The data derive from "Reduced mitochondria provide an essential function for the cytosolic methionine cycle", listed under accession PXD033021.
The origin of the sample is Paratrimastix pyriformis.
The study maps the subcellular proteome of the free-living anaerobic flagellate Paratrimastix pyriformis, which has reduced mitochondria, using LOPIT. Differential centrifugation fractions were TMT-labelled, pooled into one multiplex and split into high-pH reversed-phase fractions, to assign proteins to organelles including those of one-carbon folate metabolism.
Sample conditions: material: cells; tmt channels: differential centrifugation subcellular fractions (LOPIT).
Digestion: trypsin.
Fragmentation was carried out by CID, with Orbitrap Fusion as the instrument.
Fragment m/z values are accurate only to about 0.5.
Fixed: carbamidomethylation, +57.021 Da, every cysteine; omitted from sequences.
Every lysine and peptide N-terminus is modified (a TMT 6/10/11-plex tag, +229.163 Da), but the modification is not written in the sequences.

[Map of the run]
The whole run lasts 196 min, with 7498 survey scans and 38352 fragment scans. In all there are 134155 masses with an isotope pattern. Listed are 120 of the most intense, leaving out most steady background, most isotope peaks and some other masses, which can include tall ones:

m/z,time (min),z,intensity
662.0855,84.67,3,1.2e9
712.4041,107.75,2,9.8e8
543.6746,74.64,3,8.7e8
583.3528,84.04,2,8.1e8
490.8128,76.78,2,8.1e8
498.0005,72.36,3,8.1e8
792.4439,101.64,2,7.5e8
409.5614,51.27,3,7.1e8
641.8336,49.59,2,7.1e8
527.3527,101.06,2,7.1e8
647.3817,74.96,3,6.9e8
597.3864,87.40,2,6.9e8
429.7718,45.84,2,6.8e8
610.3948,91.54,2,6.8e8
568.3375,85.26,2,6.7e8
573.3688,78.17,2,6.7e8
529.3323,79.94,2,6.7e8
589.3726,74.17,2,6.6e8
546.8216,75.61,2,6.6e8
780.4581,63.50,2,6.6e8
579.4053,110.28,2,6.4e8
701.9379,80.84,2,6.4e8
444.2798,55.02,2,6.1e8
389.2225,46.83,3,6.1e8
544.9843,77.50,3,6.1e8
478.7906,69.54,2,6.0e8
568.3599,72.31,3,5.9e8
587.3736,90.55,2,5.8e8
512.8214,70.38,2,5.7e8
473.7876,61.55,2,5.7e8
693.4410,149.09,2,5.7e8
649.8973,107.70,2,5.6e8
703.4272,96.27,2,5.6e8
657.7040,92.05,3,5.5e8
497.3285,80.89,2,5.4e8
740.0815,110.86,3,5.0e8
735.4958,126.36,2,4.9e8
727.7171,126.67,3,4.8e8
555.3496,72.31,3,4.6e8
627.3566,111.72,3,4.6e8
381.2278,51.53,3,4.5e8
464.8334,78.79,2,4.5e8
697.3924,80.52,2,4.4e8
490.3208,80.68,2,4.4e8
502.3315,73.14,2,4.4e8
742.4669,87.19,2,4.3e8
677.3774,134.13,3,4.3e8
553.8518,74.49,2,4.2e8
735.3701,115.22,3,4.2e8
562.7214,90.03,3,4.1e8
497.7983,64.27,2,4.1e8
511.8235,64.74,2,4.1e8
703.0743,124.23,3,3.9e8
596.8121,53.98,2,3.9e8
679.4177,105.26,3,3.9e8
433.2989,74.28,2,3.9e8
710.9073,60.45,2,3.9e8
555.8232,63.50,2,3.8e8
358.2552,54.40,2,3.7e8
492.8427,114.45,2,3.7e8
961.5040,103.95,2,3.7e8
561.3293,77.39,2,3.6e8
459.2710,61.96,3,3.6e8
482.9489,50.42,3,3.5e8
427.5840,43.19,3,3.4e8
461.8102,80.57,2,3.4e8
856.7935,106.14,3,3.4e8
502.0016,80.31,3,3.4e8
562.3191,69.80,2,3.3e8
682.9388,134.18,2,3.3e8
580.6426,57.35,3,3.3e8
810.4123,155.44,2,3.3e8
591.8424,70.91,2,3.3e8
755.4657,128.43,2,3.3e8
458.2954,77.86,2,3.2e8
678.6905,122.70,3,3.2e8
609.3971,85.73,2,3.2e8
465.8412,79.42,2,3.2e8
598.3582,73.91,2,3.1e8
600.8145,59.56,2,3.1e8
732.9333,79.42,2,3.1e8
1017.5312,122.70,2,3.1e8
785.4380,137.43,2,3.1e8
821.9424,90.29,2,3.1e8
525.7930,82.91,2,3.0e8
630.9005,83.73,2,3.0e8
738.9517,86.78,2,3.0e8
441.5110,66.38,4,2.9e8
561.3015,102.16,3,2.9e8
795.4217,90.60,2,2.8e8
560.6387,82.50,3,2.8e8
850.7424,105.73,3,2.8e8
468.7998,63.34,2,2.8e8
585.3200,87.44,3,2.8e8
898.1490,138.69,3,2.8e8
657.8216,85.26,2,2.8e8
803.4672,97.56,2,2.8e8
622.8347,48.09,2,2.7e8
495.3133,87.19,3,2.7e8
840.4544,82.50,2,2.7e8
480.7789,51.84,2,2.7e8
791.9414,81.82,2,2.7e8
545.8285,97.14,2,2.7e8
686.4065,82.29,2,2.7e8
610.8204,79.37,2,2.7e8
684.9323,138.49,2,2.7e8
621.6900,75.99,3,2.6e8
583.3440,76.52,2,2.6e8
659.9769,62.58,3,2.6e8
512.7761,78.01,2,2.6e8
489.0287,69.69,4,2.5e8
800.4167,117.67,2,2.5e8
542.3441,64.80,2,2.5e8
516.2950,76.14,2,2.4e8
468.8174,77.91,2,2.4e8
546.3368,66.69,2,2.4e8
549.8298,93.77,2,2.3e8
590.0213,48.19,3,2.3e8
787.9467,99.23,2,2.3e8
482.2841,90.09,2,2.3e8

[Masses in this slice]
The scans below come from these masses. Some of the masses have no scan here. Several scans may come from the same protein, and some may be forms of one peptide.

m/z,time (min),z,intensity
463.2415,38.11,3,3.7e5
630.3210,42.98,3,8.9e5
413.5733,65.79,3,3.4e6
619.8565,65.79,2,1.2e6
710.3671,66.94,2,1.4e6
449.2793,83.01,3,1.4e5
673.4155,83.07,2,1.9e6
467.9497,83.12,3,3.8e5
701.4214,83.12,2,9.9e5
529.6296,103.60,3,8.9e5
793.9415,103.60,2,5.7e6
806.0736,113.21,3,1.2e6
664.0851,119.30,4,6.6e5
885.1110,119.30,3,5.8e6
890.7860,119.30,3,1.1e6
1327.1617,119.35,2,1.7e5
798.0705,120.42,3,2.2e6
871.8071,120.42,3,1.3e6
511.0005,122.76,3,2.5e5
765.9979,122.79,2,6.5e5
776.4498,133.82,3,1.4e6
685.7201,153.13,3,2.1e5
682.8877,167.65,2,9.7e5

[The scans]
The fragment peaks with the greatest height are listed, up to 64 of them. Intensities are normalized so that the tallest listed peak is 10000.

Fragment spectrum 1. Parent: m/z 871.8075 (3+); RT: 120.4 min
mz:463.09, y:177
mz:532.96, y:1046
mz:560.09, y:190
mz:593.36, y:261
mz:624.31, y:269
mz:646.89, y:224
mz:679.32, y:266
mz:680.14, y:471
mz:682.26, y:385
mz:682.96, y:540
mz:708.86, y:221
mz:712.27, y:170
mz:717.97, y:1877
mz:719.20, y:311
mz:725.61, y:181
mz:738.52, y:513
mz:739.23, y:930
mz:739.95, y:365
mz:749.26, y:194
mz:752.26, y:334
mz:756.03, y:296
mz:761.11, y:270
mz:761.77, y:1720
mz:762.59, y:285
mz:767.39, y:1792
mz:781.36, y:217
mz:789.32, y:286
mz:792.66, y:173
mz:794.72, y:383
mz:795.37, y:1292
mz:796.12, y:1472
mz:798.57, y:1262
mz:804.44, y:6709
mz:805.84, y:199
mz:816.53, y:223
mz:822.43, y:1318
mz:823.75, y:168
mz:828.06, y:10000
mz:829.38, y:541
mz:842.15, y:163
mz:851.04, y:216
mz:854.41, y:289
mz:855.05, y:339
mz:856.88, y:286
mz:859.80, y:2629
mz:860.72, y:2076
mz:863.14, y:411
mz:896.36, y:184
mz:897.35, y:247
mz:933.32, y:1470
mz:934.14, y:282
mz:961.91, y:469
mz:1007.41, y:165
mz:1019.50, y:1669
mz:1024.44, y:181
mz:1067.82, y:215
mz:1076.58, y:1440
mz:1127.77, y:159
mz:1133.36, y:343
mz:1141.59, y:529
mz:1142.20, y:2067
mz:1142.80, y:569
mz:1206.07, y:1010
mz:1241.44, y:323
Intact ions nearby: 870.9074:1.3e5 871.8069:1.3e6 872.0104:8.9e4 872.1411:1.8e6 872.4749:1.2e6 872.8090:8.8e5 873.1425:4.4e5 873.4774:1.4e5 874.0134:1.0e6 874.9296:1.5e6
Peak identities:
532.96  b5^2+
593.36  b3
717.97  b15^3+ or y13-H2O^2+
739.23  b9^2+
761.77  b16^3+
795.37  b10^2+
804.44  b17^3+
828.06  b18^3+
859.80  b11^2+
933.32  b12^2+
1019.50  b14^2+
1024.44  y9
1076.58  b15^2+
1141.59  b16^2+
1206.07  b17^2+
1241.44  b18^2+
Suggested sequence: ILHNKPMALIQFGDNMQAN
Confidence: confident, 99%
Source protein: Polypyrimidine tract-binding protein 3 (PAPYR_3350, A0ABQ8USK8)

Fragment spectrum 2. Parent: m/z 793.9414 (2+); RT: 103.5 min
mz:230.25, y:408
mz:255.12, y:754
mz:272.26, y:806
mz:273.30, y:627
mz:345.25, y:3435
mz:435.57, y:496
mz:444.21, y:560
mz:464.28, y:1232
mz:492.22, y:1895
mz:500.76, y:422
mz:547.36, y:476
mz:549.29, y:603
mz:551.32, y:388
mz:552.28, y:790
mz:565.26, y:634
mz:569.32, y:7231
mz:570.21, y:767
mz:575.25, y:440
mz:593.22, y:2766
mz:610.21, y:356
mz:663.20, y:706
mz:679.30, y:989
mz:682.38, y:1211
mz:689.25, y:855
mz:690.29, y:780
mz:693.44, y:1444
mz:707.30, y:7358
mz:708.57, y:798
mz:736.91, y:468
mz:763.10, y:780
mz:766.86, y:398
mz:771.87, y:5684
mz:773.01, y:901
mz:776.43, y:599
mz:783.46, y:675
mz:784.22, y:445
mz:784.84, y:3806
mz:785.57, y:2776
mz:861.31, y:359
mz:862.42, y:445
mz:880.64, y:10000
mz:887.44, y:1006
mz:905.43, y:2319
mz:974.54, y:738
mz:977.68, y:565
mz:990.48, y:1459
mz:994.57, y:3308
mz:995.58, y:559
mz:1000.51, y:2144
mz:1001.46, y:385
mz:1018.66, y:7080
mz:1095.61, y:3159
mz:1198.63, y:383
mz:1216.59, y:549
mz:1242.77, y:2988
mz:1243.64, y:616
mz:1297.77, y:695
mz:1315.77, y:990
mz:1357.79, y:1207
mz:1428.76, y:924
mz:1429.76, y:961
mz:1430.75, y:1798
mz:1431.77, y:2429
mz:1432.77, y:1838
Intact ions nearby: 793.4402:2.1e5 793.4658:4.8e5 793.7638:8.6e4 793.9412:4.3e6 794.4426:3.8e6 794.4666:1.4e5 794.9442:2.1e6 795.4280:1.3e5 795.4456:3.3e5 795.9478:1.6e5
Peak identities:
255.12  y2-NH3
272.26  y2
345.25  b1
464.28  a2
492.22  b2
551.32  y5-H2O
552.28  y5-NH3
565.26  a3
569.32  y5
570.21  y5 isotope
575.25  b3-H2O
593.22  b3
679.30  a4
682.38  y6
689.25  b4-H2O
707.30  b4
776.43  a5
783.46  y7
784.84  parent-H2O^2+
862.42  y8-H2O
880.64  y8
887.44  b6-H2O
905.43  b6
977.68  y9-NH3
990.48  a7
994.57  y9
995.58  y9 isotope
1000.51  b7-H2O
1018.66  b7
1095.61  y10
1198.63  b9-H2O
1216.59  b9
1242.77  y11
1243.64  y11 isotope
1297.77  b10-H2O
1315.77  b10
Suggested sequence: DFTNPTLPTVPR
Confidence: confident, 99%
Source protein: Polypyrimidine tract-binding protein 3 (PAPYR_3350, A0ABQ8USK8)

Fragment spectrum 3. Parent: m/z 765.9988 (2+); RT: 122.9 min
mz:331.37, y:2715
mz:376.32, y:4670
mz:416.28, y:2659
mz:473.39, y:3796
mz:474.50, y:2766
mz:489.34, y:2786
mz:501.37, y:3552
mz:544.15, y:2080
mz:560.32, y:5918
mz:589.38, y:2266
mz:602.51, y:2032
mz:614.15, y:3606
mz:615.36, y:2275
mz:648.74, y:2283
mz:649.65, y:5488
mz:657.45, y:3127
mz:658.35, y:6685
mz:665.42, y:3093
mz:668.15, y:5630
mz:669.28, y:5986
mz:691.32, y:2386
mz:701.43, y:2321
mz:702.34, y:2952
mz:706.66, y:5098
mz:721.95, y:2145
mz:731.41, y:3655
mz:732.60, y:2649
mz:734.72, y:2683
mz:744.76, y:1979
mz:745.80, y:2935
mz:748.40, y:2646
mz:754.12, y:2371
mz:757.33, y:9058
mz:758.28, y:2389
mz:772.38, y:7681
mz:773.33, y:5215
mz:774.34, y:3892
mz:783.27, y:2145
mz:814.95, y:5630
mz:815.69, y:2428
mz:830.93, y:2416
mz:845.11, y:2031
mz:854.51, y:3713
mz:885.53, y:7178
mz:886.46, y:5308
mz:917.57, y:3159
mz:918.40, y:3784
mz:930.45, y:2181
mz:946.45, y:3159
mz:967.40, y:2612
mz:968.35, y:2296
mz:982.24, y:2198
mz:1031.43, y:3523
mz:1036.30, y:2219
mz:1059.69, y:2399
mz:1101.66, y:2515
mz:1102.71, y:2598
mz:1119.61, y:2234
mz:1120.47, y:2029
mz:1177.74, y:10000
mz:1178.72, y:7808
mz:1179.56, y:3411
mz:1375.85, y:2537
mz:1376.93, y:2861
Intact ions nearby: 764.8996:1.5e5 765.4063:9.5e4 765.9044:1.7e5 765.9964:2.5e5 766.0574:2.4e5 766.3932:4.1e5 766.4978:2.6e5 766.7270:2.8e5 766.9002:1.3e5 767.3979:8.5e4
Peak identities:
331.37  b1
376.32  y1
473.39  a3
489.34  y2
501.37  b3
602.51  y3
614.15  b4
701.43  b5
731.41  y4
757.33  parent-H2O^2+
917.57  y6
1101.66  y8
Suggested sequence: TVALSVEILK
Confidence: confident, 98%
Source protein: IQ calmodulin-binding motif protein (PAPYR_3315, A0ABQ8UPU4)

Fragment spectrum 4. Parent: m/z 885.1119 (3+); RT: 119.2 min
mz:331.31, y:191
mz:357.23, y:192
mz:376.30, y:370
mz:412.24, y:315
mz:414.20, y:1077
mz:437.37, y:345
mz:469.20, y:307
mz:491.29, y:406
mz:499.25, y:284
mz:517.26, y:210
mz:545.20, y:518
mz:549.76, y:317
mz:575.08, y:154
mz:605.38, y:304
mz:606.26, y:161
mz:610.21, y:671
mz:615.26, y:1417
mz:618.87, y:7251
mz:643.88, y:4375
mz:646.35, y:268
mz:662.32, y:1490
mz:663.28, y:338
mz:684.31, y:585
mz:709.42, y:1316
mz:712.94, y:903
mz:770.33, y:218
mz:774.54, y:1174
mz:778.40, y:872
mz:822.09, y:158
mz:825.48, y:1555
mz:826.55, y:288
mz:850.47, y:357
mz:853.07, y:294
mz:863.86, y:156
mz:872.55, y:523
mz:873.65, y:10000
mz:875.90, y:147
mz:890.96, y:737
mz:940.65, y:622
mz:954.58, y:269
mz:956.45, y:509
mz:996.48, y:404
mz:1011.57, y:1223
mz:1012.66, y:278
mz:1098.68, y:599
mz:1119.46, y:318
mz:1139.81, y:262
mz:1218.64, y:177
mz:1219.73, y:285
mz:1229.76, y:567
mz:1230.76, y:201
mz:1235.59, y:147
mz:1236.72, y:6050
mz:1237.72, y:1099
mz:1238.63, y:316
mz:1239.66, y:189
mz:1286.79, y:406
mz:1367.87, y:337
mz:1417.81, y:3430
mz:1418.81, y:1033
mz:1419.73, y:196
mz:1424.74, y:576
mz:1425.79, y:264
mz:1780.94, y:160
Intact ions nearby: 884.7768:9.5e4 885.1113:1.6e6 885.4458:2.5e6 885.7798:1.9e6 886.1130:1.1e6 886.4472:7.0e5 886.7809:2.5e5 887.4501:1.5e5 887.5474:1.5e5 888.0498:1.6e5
Peak identities:
331.31  b1
376.30  y1
437.37  b6^2+
491.29  y2
499.25  b3
605.38  y3
606.26  y3 isotope
615.26  b9^2+
618.87  y9^2+
643.88  b10^2+
646.35  b4
662.32  y4
663.28  y4 isotope
684.31  y10^2+
709.42  b11^2+
712.94  y11^2+
774.54  b5
778.40  y12^2+
825.48  y5
826.55  y5 isotope
850.47  b14^2+
873.65  b6
890.96  y14^2+
940.65  y15^2+
954.58  y6
1011.57  y7
1012.66  y7 isotope
1098.68  b8
1219.73  y9-NH3
1229.76  b9
1230.76  b9 isotope
1236.72  y9
1237.72  y9 isotope
1286.79  b10
1367.87  y10
1417.81  b11
1418.81  b11 isotope
1424.74  y11
1425.79  y11 isotope
1780.94  y14
Suggested sequence: TPAFQVPQMGMPQGEYGNDK
Confidence: confident, 99%
Source protein: Polypyrimidine tract-binding protein 3 (PAPYR_3350, A0ABQ8USK8)

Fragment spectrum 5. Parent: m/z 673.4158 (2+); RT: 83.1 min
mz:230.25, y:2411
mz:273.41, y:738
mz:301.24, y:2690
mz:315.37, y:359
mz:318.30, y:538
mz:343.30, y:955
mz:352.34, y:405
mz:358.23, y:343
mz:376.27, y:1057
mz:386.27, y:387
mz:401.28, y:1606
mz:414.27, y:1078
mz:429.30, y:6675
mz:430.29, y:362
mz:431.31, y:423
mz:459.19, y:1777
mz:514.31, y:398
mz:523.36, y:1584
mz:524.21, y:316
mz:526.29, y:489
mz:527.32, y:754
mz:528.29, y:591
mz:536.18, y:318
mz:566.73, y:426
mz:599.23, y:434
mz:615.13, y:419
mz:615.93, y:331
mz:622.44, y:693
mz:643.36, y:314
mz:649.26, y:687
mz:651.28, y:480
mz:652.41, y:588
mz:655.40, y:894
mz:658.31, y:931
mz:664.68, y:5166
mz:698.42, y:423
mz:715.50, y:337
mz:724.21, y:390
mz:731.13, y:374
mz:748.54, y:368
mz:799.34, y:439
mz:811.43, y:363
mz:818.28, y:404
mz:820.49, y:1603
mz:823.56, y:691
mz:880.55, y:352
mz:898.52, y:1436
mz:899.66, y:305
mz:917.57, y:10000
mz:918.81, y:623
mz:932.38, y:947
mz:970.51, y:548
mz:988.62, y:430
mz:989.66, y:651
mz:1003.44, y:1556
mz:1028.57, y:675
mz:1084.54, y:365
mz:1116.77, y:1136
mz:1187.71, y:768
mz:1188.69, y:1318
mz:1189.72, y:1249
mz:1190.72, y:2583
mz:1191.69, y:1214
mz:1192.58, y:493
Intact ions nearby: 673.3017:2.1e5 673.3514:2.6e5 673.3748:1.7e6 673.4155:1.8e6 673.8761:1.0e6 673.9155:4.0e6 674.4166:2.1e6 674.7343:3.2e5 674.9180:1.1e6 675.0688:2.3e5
Peak identities:
301.24  b1
358.23  y1-H2O
376.27  y1
401.28  a2
429.30  b2
430.29  b2 isotope
459.19  y6^2+
523.36  y2
524.21  y2 isotope
526.29  b3
622.44  y3
664.68  parent-H2O^2+
820.49  y5
823.56  b6
917.57  y6
970.51  b7
1028.57  y7-NH3
Suggested sequence: AQPPTVFK
Confidence: confident, 99%
Source protein: ubiquitinyl hydrolase 1 (PAPYR_3697, A0ABQ8UU85)

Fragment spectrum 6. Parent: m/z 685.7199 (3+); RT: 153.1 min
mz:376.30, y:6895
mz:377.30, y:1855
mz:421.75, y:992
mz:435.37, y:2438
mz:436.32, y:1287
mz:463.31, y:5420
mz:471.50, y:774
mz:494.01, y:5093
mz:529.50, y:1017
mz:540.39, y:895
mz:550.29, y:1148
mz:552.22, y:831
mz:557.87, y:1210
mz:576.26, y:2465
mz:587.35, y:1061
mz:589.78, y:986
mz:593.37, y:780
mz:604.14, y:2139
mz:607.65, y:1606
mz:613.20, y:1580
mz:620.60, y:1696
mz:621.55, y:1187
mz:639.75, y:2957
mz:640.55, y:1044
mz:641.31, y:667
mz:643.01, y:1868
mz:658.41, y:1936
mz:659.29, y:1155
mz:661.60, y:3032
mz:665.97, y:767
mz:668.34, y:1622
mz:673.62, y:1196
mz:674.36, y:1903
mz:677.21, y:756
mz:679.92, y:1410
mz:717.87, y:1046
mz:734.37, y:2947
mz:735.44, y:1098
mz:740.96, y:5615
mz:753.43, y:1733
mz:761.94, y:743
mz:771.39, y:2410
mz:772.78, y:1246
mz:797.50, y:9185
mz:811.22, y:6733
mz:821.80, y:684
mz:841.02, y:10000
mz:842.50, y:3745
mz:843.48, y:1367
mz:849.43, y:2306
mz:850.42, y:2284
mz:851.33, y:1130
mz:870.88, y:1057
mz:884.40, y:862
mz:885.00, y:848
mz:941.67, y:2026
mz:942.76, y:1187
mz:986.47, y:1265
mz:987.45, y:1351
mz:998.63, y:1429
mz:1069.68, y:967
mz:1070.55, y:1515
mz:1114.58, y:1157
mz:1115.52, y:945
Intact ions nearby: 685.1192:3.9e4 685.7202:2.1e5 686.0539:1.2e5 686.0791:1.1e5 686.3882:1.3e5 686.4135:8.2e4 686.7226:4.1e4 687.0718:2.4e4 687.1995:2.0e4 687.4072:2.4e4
Peak identities:
435.37  y3
471.50  b7^2+
494.01  y8^2+
529.50  y9^2+
550.29  y4
557.87  y10^2+
607.65  y11^2+
643.01  y12^2+
658.41  b4
661.60  b11^2+
679.92  parent-H2O^3+
717.87  b12^2+
734.37  y6
735.44  y6 isotope
753.43  b13^2+ or b5-H2O
771.39  b5
811.22  b14^2+
842.50  b6
843.48  b6 isotope
849.43  y7
884.40  b15^2+
941.67  b7
942.76  b7 isotope
986.47  y8
998.63  b8
1069.68  b9
1114.58  y10
1115.52  y10 isotope
Suggested sequence: DILSIAVGAHDLADFIR
Confidence: confident, 99%
Source protein: Divalent Anion:Na+ Symporter (PAPYR_5273, A0ABQ8UK20)

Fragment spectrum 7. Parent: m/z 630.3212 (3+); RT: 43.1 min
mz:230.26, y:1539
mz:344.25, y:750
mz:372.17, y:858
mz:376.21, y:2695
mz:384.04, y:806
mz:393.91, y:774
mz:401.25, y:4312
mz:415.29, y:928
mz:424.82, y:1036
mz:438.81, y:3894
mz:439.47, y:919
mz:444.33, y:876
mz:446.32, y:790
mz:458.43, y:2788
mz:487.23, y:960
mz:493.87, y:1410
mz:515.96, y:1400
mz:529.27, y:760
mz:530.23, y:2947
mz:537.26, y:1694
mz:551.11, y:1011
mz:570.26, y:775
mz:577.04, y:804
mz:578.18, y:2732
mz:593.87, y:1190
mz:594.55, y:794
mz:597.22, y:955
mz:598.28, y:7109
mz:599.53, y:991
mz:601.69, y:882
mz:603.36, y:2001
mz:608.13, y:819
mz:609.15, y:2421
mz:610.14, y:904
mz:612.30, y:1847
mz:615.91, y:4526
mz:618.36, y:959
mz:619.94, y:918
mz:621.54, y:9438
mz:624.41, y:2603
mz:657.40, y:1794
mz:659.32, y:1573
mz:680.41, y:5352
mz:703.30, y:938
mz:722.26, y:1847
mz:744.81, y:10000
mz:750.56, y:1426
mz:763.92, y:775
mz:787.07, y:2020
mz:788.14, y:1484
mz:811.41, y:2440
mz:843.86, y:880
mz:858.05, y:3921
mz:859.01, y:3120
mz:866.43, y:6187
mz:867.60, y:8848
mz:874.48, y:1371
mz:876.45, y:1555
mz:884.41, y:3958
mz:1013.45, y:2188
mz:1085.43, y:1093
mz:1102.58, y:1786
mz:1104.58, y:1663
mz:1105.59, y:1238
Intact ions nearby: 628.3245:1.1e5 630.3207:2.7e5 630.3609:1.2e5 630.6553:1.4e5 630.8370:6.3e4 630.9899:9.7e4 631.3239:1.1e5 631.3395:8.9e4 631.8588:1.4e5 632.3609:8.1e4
Peak identities:
401.25  y3
438.81  b3^2+
487.23  b4^2+
515.96  b5^2+
530.23  y4
615.91  b7^2+
624.41  parent-H2O^3+
659.32  y5
680.41  b8^2+
744.81  b9^2+
750.56  y11^2+
858.05  b11^2+
876.45  b3
1013.45  y9
Suggested sequence: CKEPGAEEEPER
Confidence: confident, 99%
Source protein: ubiquitinyl hydrolase 1 (PAPYR_3697, A0ABQ8UU85)

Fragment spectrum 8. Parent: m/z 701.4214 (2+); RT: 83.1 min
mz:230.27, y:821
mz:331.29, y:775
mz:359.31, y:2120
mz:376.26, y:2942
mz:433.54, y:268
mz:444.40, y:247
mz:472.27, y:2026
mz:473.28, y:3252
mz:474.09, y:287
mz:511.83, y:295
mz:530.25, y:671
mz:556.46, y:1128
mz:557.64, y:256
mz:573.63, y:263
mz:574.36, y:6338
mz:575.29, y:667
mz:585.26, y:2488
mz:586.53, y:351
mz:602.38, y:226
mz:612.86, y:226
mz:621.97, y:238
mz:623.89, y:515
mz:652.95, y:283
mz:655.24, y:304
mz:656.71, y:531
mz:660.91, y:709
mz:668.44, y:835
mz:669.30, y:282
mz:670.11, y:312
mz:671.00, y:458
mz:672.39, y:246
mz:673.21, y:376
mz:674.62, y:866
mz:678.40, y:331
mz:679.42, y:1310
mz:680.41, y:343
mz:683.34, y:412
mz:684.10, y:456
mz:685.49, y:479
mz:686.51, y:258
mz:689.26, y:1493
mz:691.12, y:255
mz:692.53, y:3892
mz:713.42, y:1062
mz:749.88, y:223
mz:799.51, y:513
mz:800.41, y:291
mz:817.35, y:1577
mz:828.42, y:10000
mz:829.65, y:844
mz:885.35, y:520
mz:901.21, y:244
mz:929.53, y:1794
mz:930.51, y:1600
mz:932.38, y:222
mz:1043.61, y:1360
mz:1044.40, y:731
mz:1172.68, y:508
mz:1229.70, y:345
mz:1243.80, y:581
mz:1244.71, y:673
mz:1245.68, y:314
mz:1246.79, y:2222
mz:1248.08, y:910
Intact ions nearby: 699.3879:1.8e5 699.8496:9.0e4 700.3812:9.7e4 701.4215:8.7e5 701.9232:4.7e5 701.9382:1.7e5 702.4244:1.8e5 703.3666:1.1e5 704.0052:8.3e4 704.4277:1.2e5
Peak identities:
331.29  a1
359.31  b1 or y1-NH3
376.26  y1
444.40  a2
472.27  b2
473.28  y2
474.09  y2 isotope
574.36  y3
575.29  y3 isotope
585.26  b3
672.39  y4-NH3
685.49  a4
689.26  y4
692.53  parent-H2O^2+
713.42  b4
799.51  y5-H2O
817.35  y5
828.42  b5
929.53  b6
930.51  y6
1043.61  y7
Suggested sequence: ELLQDTPK
Confidence: confident, 99%
Source protein: Cathepsin L2 (PAPYR_2255, A0ABQ8URS4)

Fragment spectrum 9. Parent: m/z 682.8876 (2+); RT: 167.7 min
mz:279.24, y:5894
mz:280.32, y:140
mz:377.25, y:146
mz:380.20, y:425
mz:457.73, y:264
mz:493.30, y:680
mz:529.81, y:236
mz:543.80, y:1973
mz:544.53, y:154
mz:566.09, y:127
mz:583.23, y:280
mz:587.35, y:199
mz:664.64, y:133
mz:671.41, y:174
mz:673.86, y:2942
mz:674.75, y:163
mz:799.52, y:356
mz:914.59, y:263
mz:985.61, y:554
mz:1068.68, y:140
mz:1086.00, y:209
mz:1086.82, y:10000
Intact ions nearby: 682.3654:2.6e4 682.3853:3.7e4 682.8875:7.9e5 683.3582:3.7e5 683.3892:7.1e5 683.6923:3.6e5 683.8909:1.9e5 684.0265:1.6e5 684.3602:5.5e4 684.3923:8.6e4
Peak identities:
279.24  y2
377.25  b1
380.20  y3
587.35  b3
673.86  parent-H2O^2+
799.52  b5
914.59  b6
985.61  b7
1068.68  b8-H2O
1086.82  b8
Suggested sequence: FPLVLDATPY
Confidence: confident, 99%
Source protein: ubiquitinyl hydrolase 1 (PAPYR_3697, A0ABQ8UU85)

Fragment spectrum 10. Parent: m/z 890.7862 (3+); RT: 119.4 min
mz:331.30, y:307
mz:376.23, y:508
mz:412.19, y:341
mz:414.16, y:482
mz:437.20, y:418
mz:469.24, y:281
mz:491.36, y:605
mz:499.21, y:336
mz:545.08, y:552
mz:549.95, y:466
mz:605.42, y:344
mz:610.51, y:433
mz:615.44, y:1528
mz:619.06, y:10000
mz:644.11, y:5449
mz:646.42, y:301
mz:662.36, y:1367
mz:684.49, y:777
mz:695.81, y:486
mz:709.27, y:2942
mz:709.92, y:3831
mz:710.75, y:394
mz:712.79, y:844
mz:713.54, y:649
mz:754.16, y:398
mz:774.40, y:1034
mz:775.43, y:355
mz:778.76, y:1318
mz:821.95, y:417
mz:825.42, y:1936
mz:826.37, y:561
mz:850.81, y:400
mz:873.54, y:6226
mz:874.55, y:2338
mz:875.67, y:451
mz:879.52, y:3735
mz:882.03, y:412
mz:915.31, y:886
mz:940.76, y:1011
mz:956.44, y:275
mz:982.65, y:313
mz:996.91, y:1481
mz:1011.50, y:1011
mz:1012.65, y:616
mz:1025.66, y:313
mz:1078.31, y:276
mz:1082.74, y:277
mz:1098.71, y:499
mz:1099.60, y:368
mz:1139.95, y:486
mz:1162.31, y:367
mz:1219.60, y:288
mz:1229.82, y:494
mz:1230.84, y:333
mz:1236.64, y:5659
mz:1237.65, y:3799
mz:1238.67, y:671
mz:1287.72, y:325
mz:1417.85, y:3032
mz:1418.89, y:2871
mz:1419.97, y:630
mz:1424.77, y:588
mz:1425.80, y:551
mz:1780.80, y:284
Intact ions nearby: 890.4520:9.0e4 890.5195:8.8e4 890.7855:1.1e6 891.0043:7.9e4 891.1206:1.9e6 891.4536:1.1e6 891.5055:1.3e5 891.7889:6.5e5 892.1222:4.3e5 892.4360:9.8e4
Peak identities:
331.30  b1
376.23  y1
491.36  y2
499.21  b3
605.42  y3
615.44  b9^2+
619.06  y9^2+
644.11  b10^2+
646.42  b4
662.36  y4
712.79  y11-NH3^2+
774.40  b5
775.43  b5 isotope
825.42  y5
826.37  y5 isotope
873.54  b6
874.55  b6 isotope
1011.50  y7
1098.71  b8
1099.60  b8 isotope
1219.60  y9-NH3
1236.64  y9
1237.65  y9 isotope
Suggested sequence: TPAFQVPQMGM(ox)PQGEYGNDK with an M+1 precursor
Confidence: possible, 50%
Could also be: TPAFQVPQM(ox)GMPQGEYGNDK with an M+1 precursor - unlikely, 35%
Source protein: Polypyrimidine tract-binding protein 3 (PAPYR_3350, A0ABQ8USK8)

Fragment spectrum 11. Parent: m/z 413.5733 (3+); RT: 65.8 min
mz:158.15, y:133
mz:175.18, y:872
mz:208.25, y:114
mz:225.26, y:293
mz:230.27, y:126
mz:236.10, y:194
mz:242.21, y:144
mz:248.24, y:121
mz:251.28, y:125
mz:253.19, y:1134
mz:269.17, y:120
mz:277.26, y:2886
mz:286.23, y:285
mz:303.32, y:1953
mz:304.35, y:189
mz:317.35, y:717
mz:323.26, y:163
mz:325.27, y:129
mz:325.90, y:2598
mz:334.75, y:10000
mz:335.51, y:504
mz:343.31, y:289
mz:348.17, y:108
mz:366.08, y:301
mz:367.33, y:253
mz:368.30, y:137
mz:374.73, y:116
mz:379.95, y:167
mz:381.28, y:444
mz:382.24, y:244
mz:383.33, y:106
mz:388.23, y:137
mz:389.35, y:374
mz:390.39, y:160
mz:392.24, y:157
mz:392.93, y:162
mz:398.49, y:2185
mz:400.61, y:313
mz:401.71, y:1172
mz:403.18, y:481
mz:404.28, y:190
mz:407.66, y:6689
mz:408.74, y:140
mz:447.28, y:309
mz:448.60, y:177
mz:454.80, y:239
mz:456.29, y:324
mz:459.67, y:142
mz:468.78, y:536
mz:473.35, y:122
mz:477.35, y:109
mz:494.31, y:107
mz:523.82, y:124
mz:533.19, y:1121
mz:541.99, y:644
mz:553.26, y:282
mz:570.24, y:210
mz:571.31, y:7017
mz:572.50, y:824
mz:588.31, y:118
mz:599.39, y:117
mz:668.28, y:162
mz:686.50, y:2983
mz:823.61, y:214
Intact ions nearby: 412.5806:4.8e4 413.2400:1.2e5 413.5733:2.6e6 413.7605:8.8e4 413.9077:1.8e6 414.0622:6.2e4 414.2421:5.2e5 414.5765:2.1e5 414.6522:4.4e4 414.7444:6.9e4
Peak identities:
175.18  y1
277.26  y4^2+
303.32  y2
325.90  y5-H2O^2+
334.75  y5^2+
343.31  b1
407.66  parent-H2O^3+
456.29  b2
468.78  b6^2+
533.19  b7^2+
571.31  b3
572.50  b3 isotope
686.50  b4
823.61  b5
Suggested sequence: LLDDHLQR
Confidence: confident, 99%
Source protein: ATP binding protein (PAPYR_7876, A0ABQ8UEF1)

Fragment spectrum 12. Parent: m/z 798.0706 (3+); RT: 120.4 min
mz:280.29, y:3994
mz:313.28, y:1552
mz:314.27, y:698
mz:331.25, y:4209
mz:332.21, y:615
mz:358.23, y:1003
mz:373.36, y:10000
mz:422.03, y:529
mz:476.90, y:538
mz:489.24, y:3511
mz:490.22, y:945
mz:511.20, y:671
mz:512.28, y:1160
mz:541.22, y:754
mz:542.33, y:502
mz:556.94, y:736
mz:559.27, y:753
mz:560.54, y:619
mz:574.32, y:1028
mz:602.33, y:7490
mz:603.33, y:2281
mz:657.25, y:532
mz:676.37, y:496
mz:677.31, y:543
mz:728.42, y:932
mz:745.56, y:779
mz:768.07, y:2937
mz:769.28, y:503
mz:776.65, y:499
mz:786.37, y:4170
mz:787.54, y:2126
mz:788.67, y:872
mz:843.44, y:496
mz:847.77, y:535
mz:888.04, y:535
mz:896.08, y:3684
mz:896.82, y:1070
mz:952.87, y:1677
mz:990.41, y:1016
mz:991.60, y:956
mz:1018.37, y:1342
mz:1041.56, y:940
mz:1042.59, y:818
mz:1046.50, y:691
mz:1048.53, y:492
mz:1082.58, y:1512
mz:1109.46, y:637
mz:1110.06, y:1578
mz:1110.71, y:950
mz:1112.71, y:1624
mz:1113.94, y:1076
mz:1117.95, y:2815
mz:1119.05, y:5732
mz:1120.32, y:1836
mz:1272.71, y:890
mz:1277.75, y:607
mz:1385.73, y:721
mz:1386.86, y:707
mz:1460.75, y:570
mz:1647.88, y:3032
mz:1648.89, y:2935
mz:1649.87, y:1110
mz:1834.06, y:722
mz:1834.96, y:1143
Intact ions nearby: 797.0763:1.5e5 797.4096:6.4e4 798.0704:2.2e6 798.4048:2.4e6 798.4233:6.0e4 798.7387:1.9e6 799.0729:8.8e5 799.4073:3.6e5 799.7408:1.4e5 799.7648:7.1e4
Peak identities:
280.29  y4^2+
313.28  y2-H2O
331.25  y2
358.23  b2
373.36  y6^2+
489.24  b3
490.22  b3 isotope
541.22  y4-H2O
556.94  b10^2+
559.27  y4
574.32  a4
602.33  b4
603.33  b4 isotope
657.25  y5-NH3
676.37  y11^2+
728.42  y6-NH3
745.56  y6
786.37  b6
787.54  b6 isotope
843.44  y7-NH3
847.77  y15^2+
896.08  y16^2+
952.87  y17^2+
990.41  y8-NH3
1018.37  y18^2+
1041.56  b9
1109.46  b19^2+
1112.71  b10
1120.32  y9
1272.71  b11
1385.73  b12
1386.86  b12 isotope
1647.88  b14
1648.89  b14 isotope
1834.06  b16
Suggested sequence: GAMLPSPSAACIFDADLDRR
Confidence: confident, 99%
Source protein: Divalent Anion:Na+ Symporter (PAPYR_5273, A0ABQ8UK20)

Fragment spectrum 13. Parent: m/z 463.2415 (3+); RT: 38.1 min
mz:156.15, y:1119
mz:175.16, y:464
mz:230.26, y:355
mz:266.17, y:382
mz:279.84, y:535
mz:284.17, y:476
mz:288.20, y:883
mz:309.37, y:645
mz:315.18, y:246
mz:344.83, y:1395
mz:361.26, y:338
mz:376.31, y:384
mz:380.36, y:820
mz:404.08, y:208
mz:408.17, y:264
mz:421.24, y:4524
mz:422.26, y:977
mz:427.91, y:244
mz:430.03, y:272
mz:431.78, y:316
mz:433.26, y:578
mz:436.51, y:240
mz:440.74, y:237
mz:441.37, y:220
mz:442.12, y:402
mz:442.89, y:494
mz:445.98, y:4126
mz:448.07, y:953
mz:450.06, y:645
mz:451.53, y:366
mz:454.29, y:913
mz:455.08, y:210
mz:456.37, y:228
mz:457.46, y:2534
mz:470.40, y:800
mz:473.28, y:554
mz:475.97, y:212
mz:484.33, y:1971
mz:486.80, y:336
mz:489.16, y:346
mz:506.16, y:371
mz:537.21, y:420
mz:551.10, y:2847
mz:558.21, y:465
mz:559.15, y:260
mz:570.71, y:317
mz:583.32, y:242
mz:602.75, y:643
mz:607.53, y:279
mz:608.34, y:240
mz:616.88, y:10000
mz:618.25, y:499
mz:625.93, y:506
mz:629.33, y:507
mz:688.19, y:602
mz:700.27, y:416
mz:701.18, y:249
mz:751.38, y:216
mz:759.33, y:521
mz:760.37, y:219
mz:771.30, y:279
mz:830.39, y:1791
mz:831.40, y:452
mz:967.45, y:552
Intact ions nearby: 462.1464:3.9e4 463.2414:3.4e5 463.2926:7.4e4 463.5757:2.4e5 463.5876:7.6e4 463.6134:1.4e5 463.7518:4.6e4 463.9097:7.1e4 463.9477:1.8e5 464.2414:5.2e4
Peak identities:
156.15  y1
279.84  y5^2+
315.18  y6^2+
344.83  b4^2+
361.26  b1
380.36  b5^2+
421.24  y4
422.26  y4 isotope
457.46  parent-H2O^3+
484.33  b7^2+
489.16  b2
558.21  y5
616.88  b10^2+
629.33  y6
688.19  b4
700.27  y7
701.18  y7 isotope
759.33  b5
760.37  b5 isotope
771.30  y8
830.39  b6
831.40  b6 isotope
967.45  b7
Suggested sequence: MQQAAAHPPAH
Confidence: confident, 99%
Source protein: Histidinol-phosphate aminotransferase (PAPYR_5272, A0ABQ8UK18)

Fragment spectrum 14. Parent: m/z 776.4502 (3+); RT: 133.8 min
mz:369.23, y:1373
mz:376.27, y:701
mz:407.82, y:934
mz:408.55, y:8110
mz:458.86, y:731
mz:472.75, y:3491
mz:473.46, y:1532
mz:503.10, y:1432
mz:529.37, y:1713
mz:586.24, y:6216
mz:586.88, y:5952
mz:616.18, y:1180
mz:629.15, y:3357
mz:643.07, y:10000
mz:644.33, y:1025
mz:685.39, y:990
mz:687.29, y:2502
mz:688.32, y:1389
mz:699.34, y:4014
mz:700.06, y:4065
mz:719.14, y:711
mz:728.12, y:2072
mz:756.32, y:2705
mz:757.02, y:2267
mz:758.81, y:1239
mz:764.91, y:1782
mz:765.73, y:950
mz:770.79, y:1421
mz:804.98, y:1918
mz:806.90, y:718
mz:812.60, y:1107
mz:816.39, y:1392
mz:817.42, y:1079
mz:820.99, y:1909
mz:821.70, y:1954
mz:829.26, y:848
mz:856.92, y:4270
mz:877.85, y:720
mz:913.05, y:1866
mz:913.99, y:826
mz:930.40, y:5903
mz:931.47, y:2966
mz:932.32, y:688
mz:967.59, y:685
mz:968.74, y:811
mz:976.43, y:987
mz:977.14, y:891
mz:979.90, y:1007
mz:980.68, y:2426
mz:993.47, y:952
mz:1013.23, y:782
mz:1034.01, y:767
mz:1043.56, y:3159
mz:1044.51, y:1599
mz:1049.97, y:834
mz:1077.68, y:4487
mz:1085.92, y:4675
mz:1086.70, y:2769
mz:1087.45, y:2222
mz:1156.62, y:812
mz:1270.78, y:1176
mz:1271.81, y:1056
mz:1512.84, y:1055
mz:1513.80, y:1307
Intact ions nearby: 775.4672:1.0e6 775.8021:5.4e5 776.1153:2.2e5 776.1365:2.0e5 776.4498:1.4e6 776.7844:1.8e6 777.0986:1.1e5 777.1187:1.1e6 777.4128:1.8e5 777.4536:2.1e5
Peak identities:
408.55  b3^2+ or y7^2+
472.75  b4^2+
503.10  y4
529.37  b5^2+
586.24  b6^2+
616.18  y5
643.07  b7^2+
687.29  y6
688.32  y6 isotope
699.34  b8^2+
756.32  b9^2+
757.02  y13^2+
816.39  y7
820.99  b10^2+
856.92  b11^2+
913.05  b12^2+
930.40  y8
931.47  y8 isotope
977.14  b13^2+
993.47  y15^2+
1043.56  y9
1044.51  y9 isotope
1156.62  y10
1270.78  y11
1271.81  y11 isotope
1512.84  y13
Suggested sequence: LKDEINLLNEAIQAER
Confidence: confident, 99%
Source protein: IQ calmodulin-binding motif protein (PAPYR_3315, A0ABQ8UPU4)

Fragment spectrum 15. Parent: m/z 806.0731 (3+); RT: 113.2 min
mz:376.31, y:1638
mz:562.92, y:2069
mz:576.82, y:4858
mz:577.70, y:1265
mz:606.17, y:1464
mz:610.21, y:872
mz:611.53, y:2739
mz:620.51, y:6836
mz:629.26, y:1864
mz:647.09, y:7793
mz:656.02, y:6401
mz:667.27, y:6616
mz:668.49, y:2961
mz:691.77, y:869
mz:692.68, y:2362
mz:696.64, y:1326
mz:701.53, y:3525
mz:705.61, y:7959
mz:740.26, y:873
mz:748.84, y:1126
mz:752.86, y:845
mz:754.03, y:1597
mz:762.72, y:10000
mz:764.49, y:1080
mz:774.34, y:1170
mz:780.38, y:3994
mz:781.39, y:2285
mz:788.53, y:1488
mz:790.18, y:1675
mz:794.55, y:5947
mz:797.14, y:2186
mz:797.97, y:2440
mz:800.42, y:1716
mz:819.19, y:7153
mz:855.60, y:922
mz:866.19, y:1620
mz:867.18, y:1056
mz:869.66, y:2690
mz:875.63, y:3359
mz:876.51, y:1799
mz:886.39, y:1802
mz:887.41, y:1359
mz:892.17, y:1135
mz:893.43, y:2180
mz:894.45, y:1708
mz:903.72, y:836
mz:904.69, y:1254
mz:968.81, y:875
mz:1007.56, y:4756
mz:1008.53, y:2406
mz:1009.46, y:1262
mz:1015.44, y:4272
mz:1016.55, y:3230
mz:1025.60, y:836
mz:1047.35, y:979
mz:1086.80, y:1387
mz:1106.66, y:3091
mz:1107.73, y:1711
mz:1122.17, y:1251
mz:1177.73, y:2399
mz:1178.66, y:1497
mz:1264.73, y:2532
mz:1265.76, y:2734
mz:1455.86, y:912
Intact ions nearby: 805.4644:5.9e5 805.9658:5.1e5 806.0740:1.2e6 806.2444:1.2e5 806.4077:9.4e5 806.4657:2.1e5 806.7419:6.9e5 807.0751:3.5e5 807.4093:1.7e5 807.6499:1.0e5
Peak identities:
576.82  b8^2+
610.21  y5
620.51  b9^2+
629.26  b4
656.02  b10^2+
667.27  y6
701.53  y13^2+
705.61  b11^2+
762.72  b12^2+
780.38  y7
781.39  y7 isotope
800.42  parent-H2O^3+
819.19  b13^2+
875.63  b14^2+
886.39  b6
893.43  y8
1007.56  y9
1008.53  y9 isotope
1015.44  b7
1016.55  b7 isotope
1106.66  y10
1107.73  y10 isotope
1177.73  y11
1178.66  y11 isotope
1264.73  y12
Suggested sequence: MGPNWAEHSAVNLLGQYGSR
Confidence: confident, 99%
Source protein: Histidinol-phosphate aminotransferase (PAPYR_5272, A0ABQ8UK18)

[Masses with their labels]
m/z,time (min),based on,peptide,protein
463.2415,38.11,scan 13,MQQAAAHPPAH,Histidinol-phosphate aminotransferase (A0ABQ8UK18)
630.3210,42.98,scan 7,CKEPGAEEEPER,ubiquitinyl hydrolase 1 (A0ABQ8UU85)
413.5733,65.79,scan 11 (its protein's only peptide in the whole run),LLDDHLQR,ATP binding protein (A0ABQ8UEF1) (rests on one peptide)
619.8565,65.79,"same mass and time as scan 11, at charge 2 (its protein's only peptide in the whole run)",LLDDHLQR,ATP binding protein (A0ABQ8UEF1) (rests on one peptide)
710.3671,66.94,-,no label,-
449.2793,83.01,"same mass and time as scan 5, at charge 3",AQPPTVFK,ubiquitinyl hydrolase 1 (A0ABQ8UU85)
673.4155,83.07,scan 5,AQPPTVFK,ubiquitinyl hydrolase 1 (A0ABQ8UU85)
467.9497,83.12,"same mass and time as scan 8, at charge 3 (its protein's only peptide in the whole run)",ELLQDTPK,Cathepsin L2 (A0ABQ8URS4) (rests on one peptide)
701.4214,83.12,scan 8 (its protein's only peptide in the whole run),ELLQDTPK,Cathepsin L2 (A0ABQ8URS4) (rests on one peptide)
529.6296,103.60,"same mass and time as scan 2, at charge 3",DFTNPTLPTVPR,Polypyrimidine tract-binding protein 3 (A0ABQ8USK8)
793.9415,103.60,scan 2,DFTNPTLPTVPR,Polypyrimidine tract-binding protein 3 (A0ABQ8USK8)
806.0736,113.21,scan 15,MGPNWAEHSAVNLLGQYGSR,Histidinol-phosphate aminotransferase (A0ABQ8UK18)
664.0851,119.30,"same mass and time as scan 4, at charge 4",TPAFQVPQMGMPQGEYGNDK,Polypyrimidine tract-binding protein 3 (A0ABQ8USK8)
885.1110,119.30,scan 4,TPAFQVPQMGMPQGEYGNDK,Polypyrimidine tract-binding protein 3 (A0ABQ8USK8)
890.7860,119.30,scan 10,TPAFQVPQMGM(ox)PQGEYGNDK with an M+1 precursor (site uncertain),Polypyrimidine tract-binding protein 3 (A0ABQ8USK8)
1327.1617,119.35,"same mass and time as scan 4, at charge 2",TPAFQVPQMGMPQGEYGNDK,Polypyrimidine tract-binding protein 3 (A0ABQ8USK8)
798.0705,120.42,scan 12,GAMLPSPSAACIFDADLDRR,Divalent Anion:Na+ Symporter (A0ABQ8UK20)
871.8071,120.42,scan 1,ILHNKPMALIQFGDNMQAN,Polypyrimidine tract-binding protein 3 (A0ABQ8USK8)
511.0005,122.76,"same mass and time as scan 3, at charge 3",TVALSVEILK,IQ calmodulin-binding motif protein (A0ABQ8UPU4)
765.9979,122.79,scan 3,TVALSVEILK,IQ calmodulin-binding motif protein (A0ABQ8UPU4)
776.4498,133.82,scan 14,LKDEINLLNEAIQAER,IQ calmodulin-binding motif protein (A0ABQ8UPU4)
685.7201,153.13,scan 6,DILSIAVGAHDLADFIR,Divalent Anion:Na+ Symporter (A0ABQ8UK20)
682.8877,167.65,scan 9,FPLVLDATPY,ubiquitinyl hydrolase 1 (A0ABQ8UU85)

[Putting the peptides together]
- Scans 1, 2, 4 and 10: 3 peptides of Polypyrimidine tract-binding protein 3 (PAPYR_3350, A0ABQ8USK8). These scans cover residues 212-243 and 275-293 of its 1048 residues.
- Scans 3 and 14: 2 peptides of IQ calmodulin-binding motif protein (PAPYR_3315, A0ABQ8UPU4). These scans cover residues 664-673 and 718-733 of its 789 residues.
- Scans 5, 7 and 9: 3 peptides of ubiquitinyl hydrolase 1 (PAPYR_3697, A0ABQ8UU85). These scans cover residues 46-53, 277-288 and 371-380 of its 553 residues.
- Scans 6 and 12: 2 peptides of Divalent Anion:Na+ Symporter (PAPYR_5273, A0ABQ8UK20). These scans cover residues 185-204 and 257-273 of its 1033 residues.
- Scans 13 and 15: 2 peptides of Histidinol-phosphate aminotransferase (PAPYR_5272, A0ABQ8UK18). These scans cover residues 175-194 and 360-370 of its 370 residues.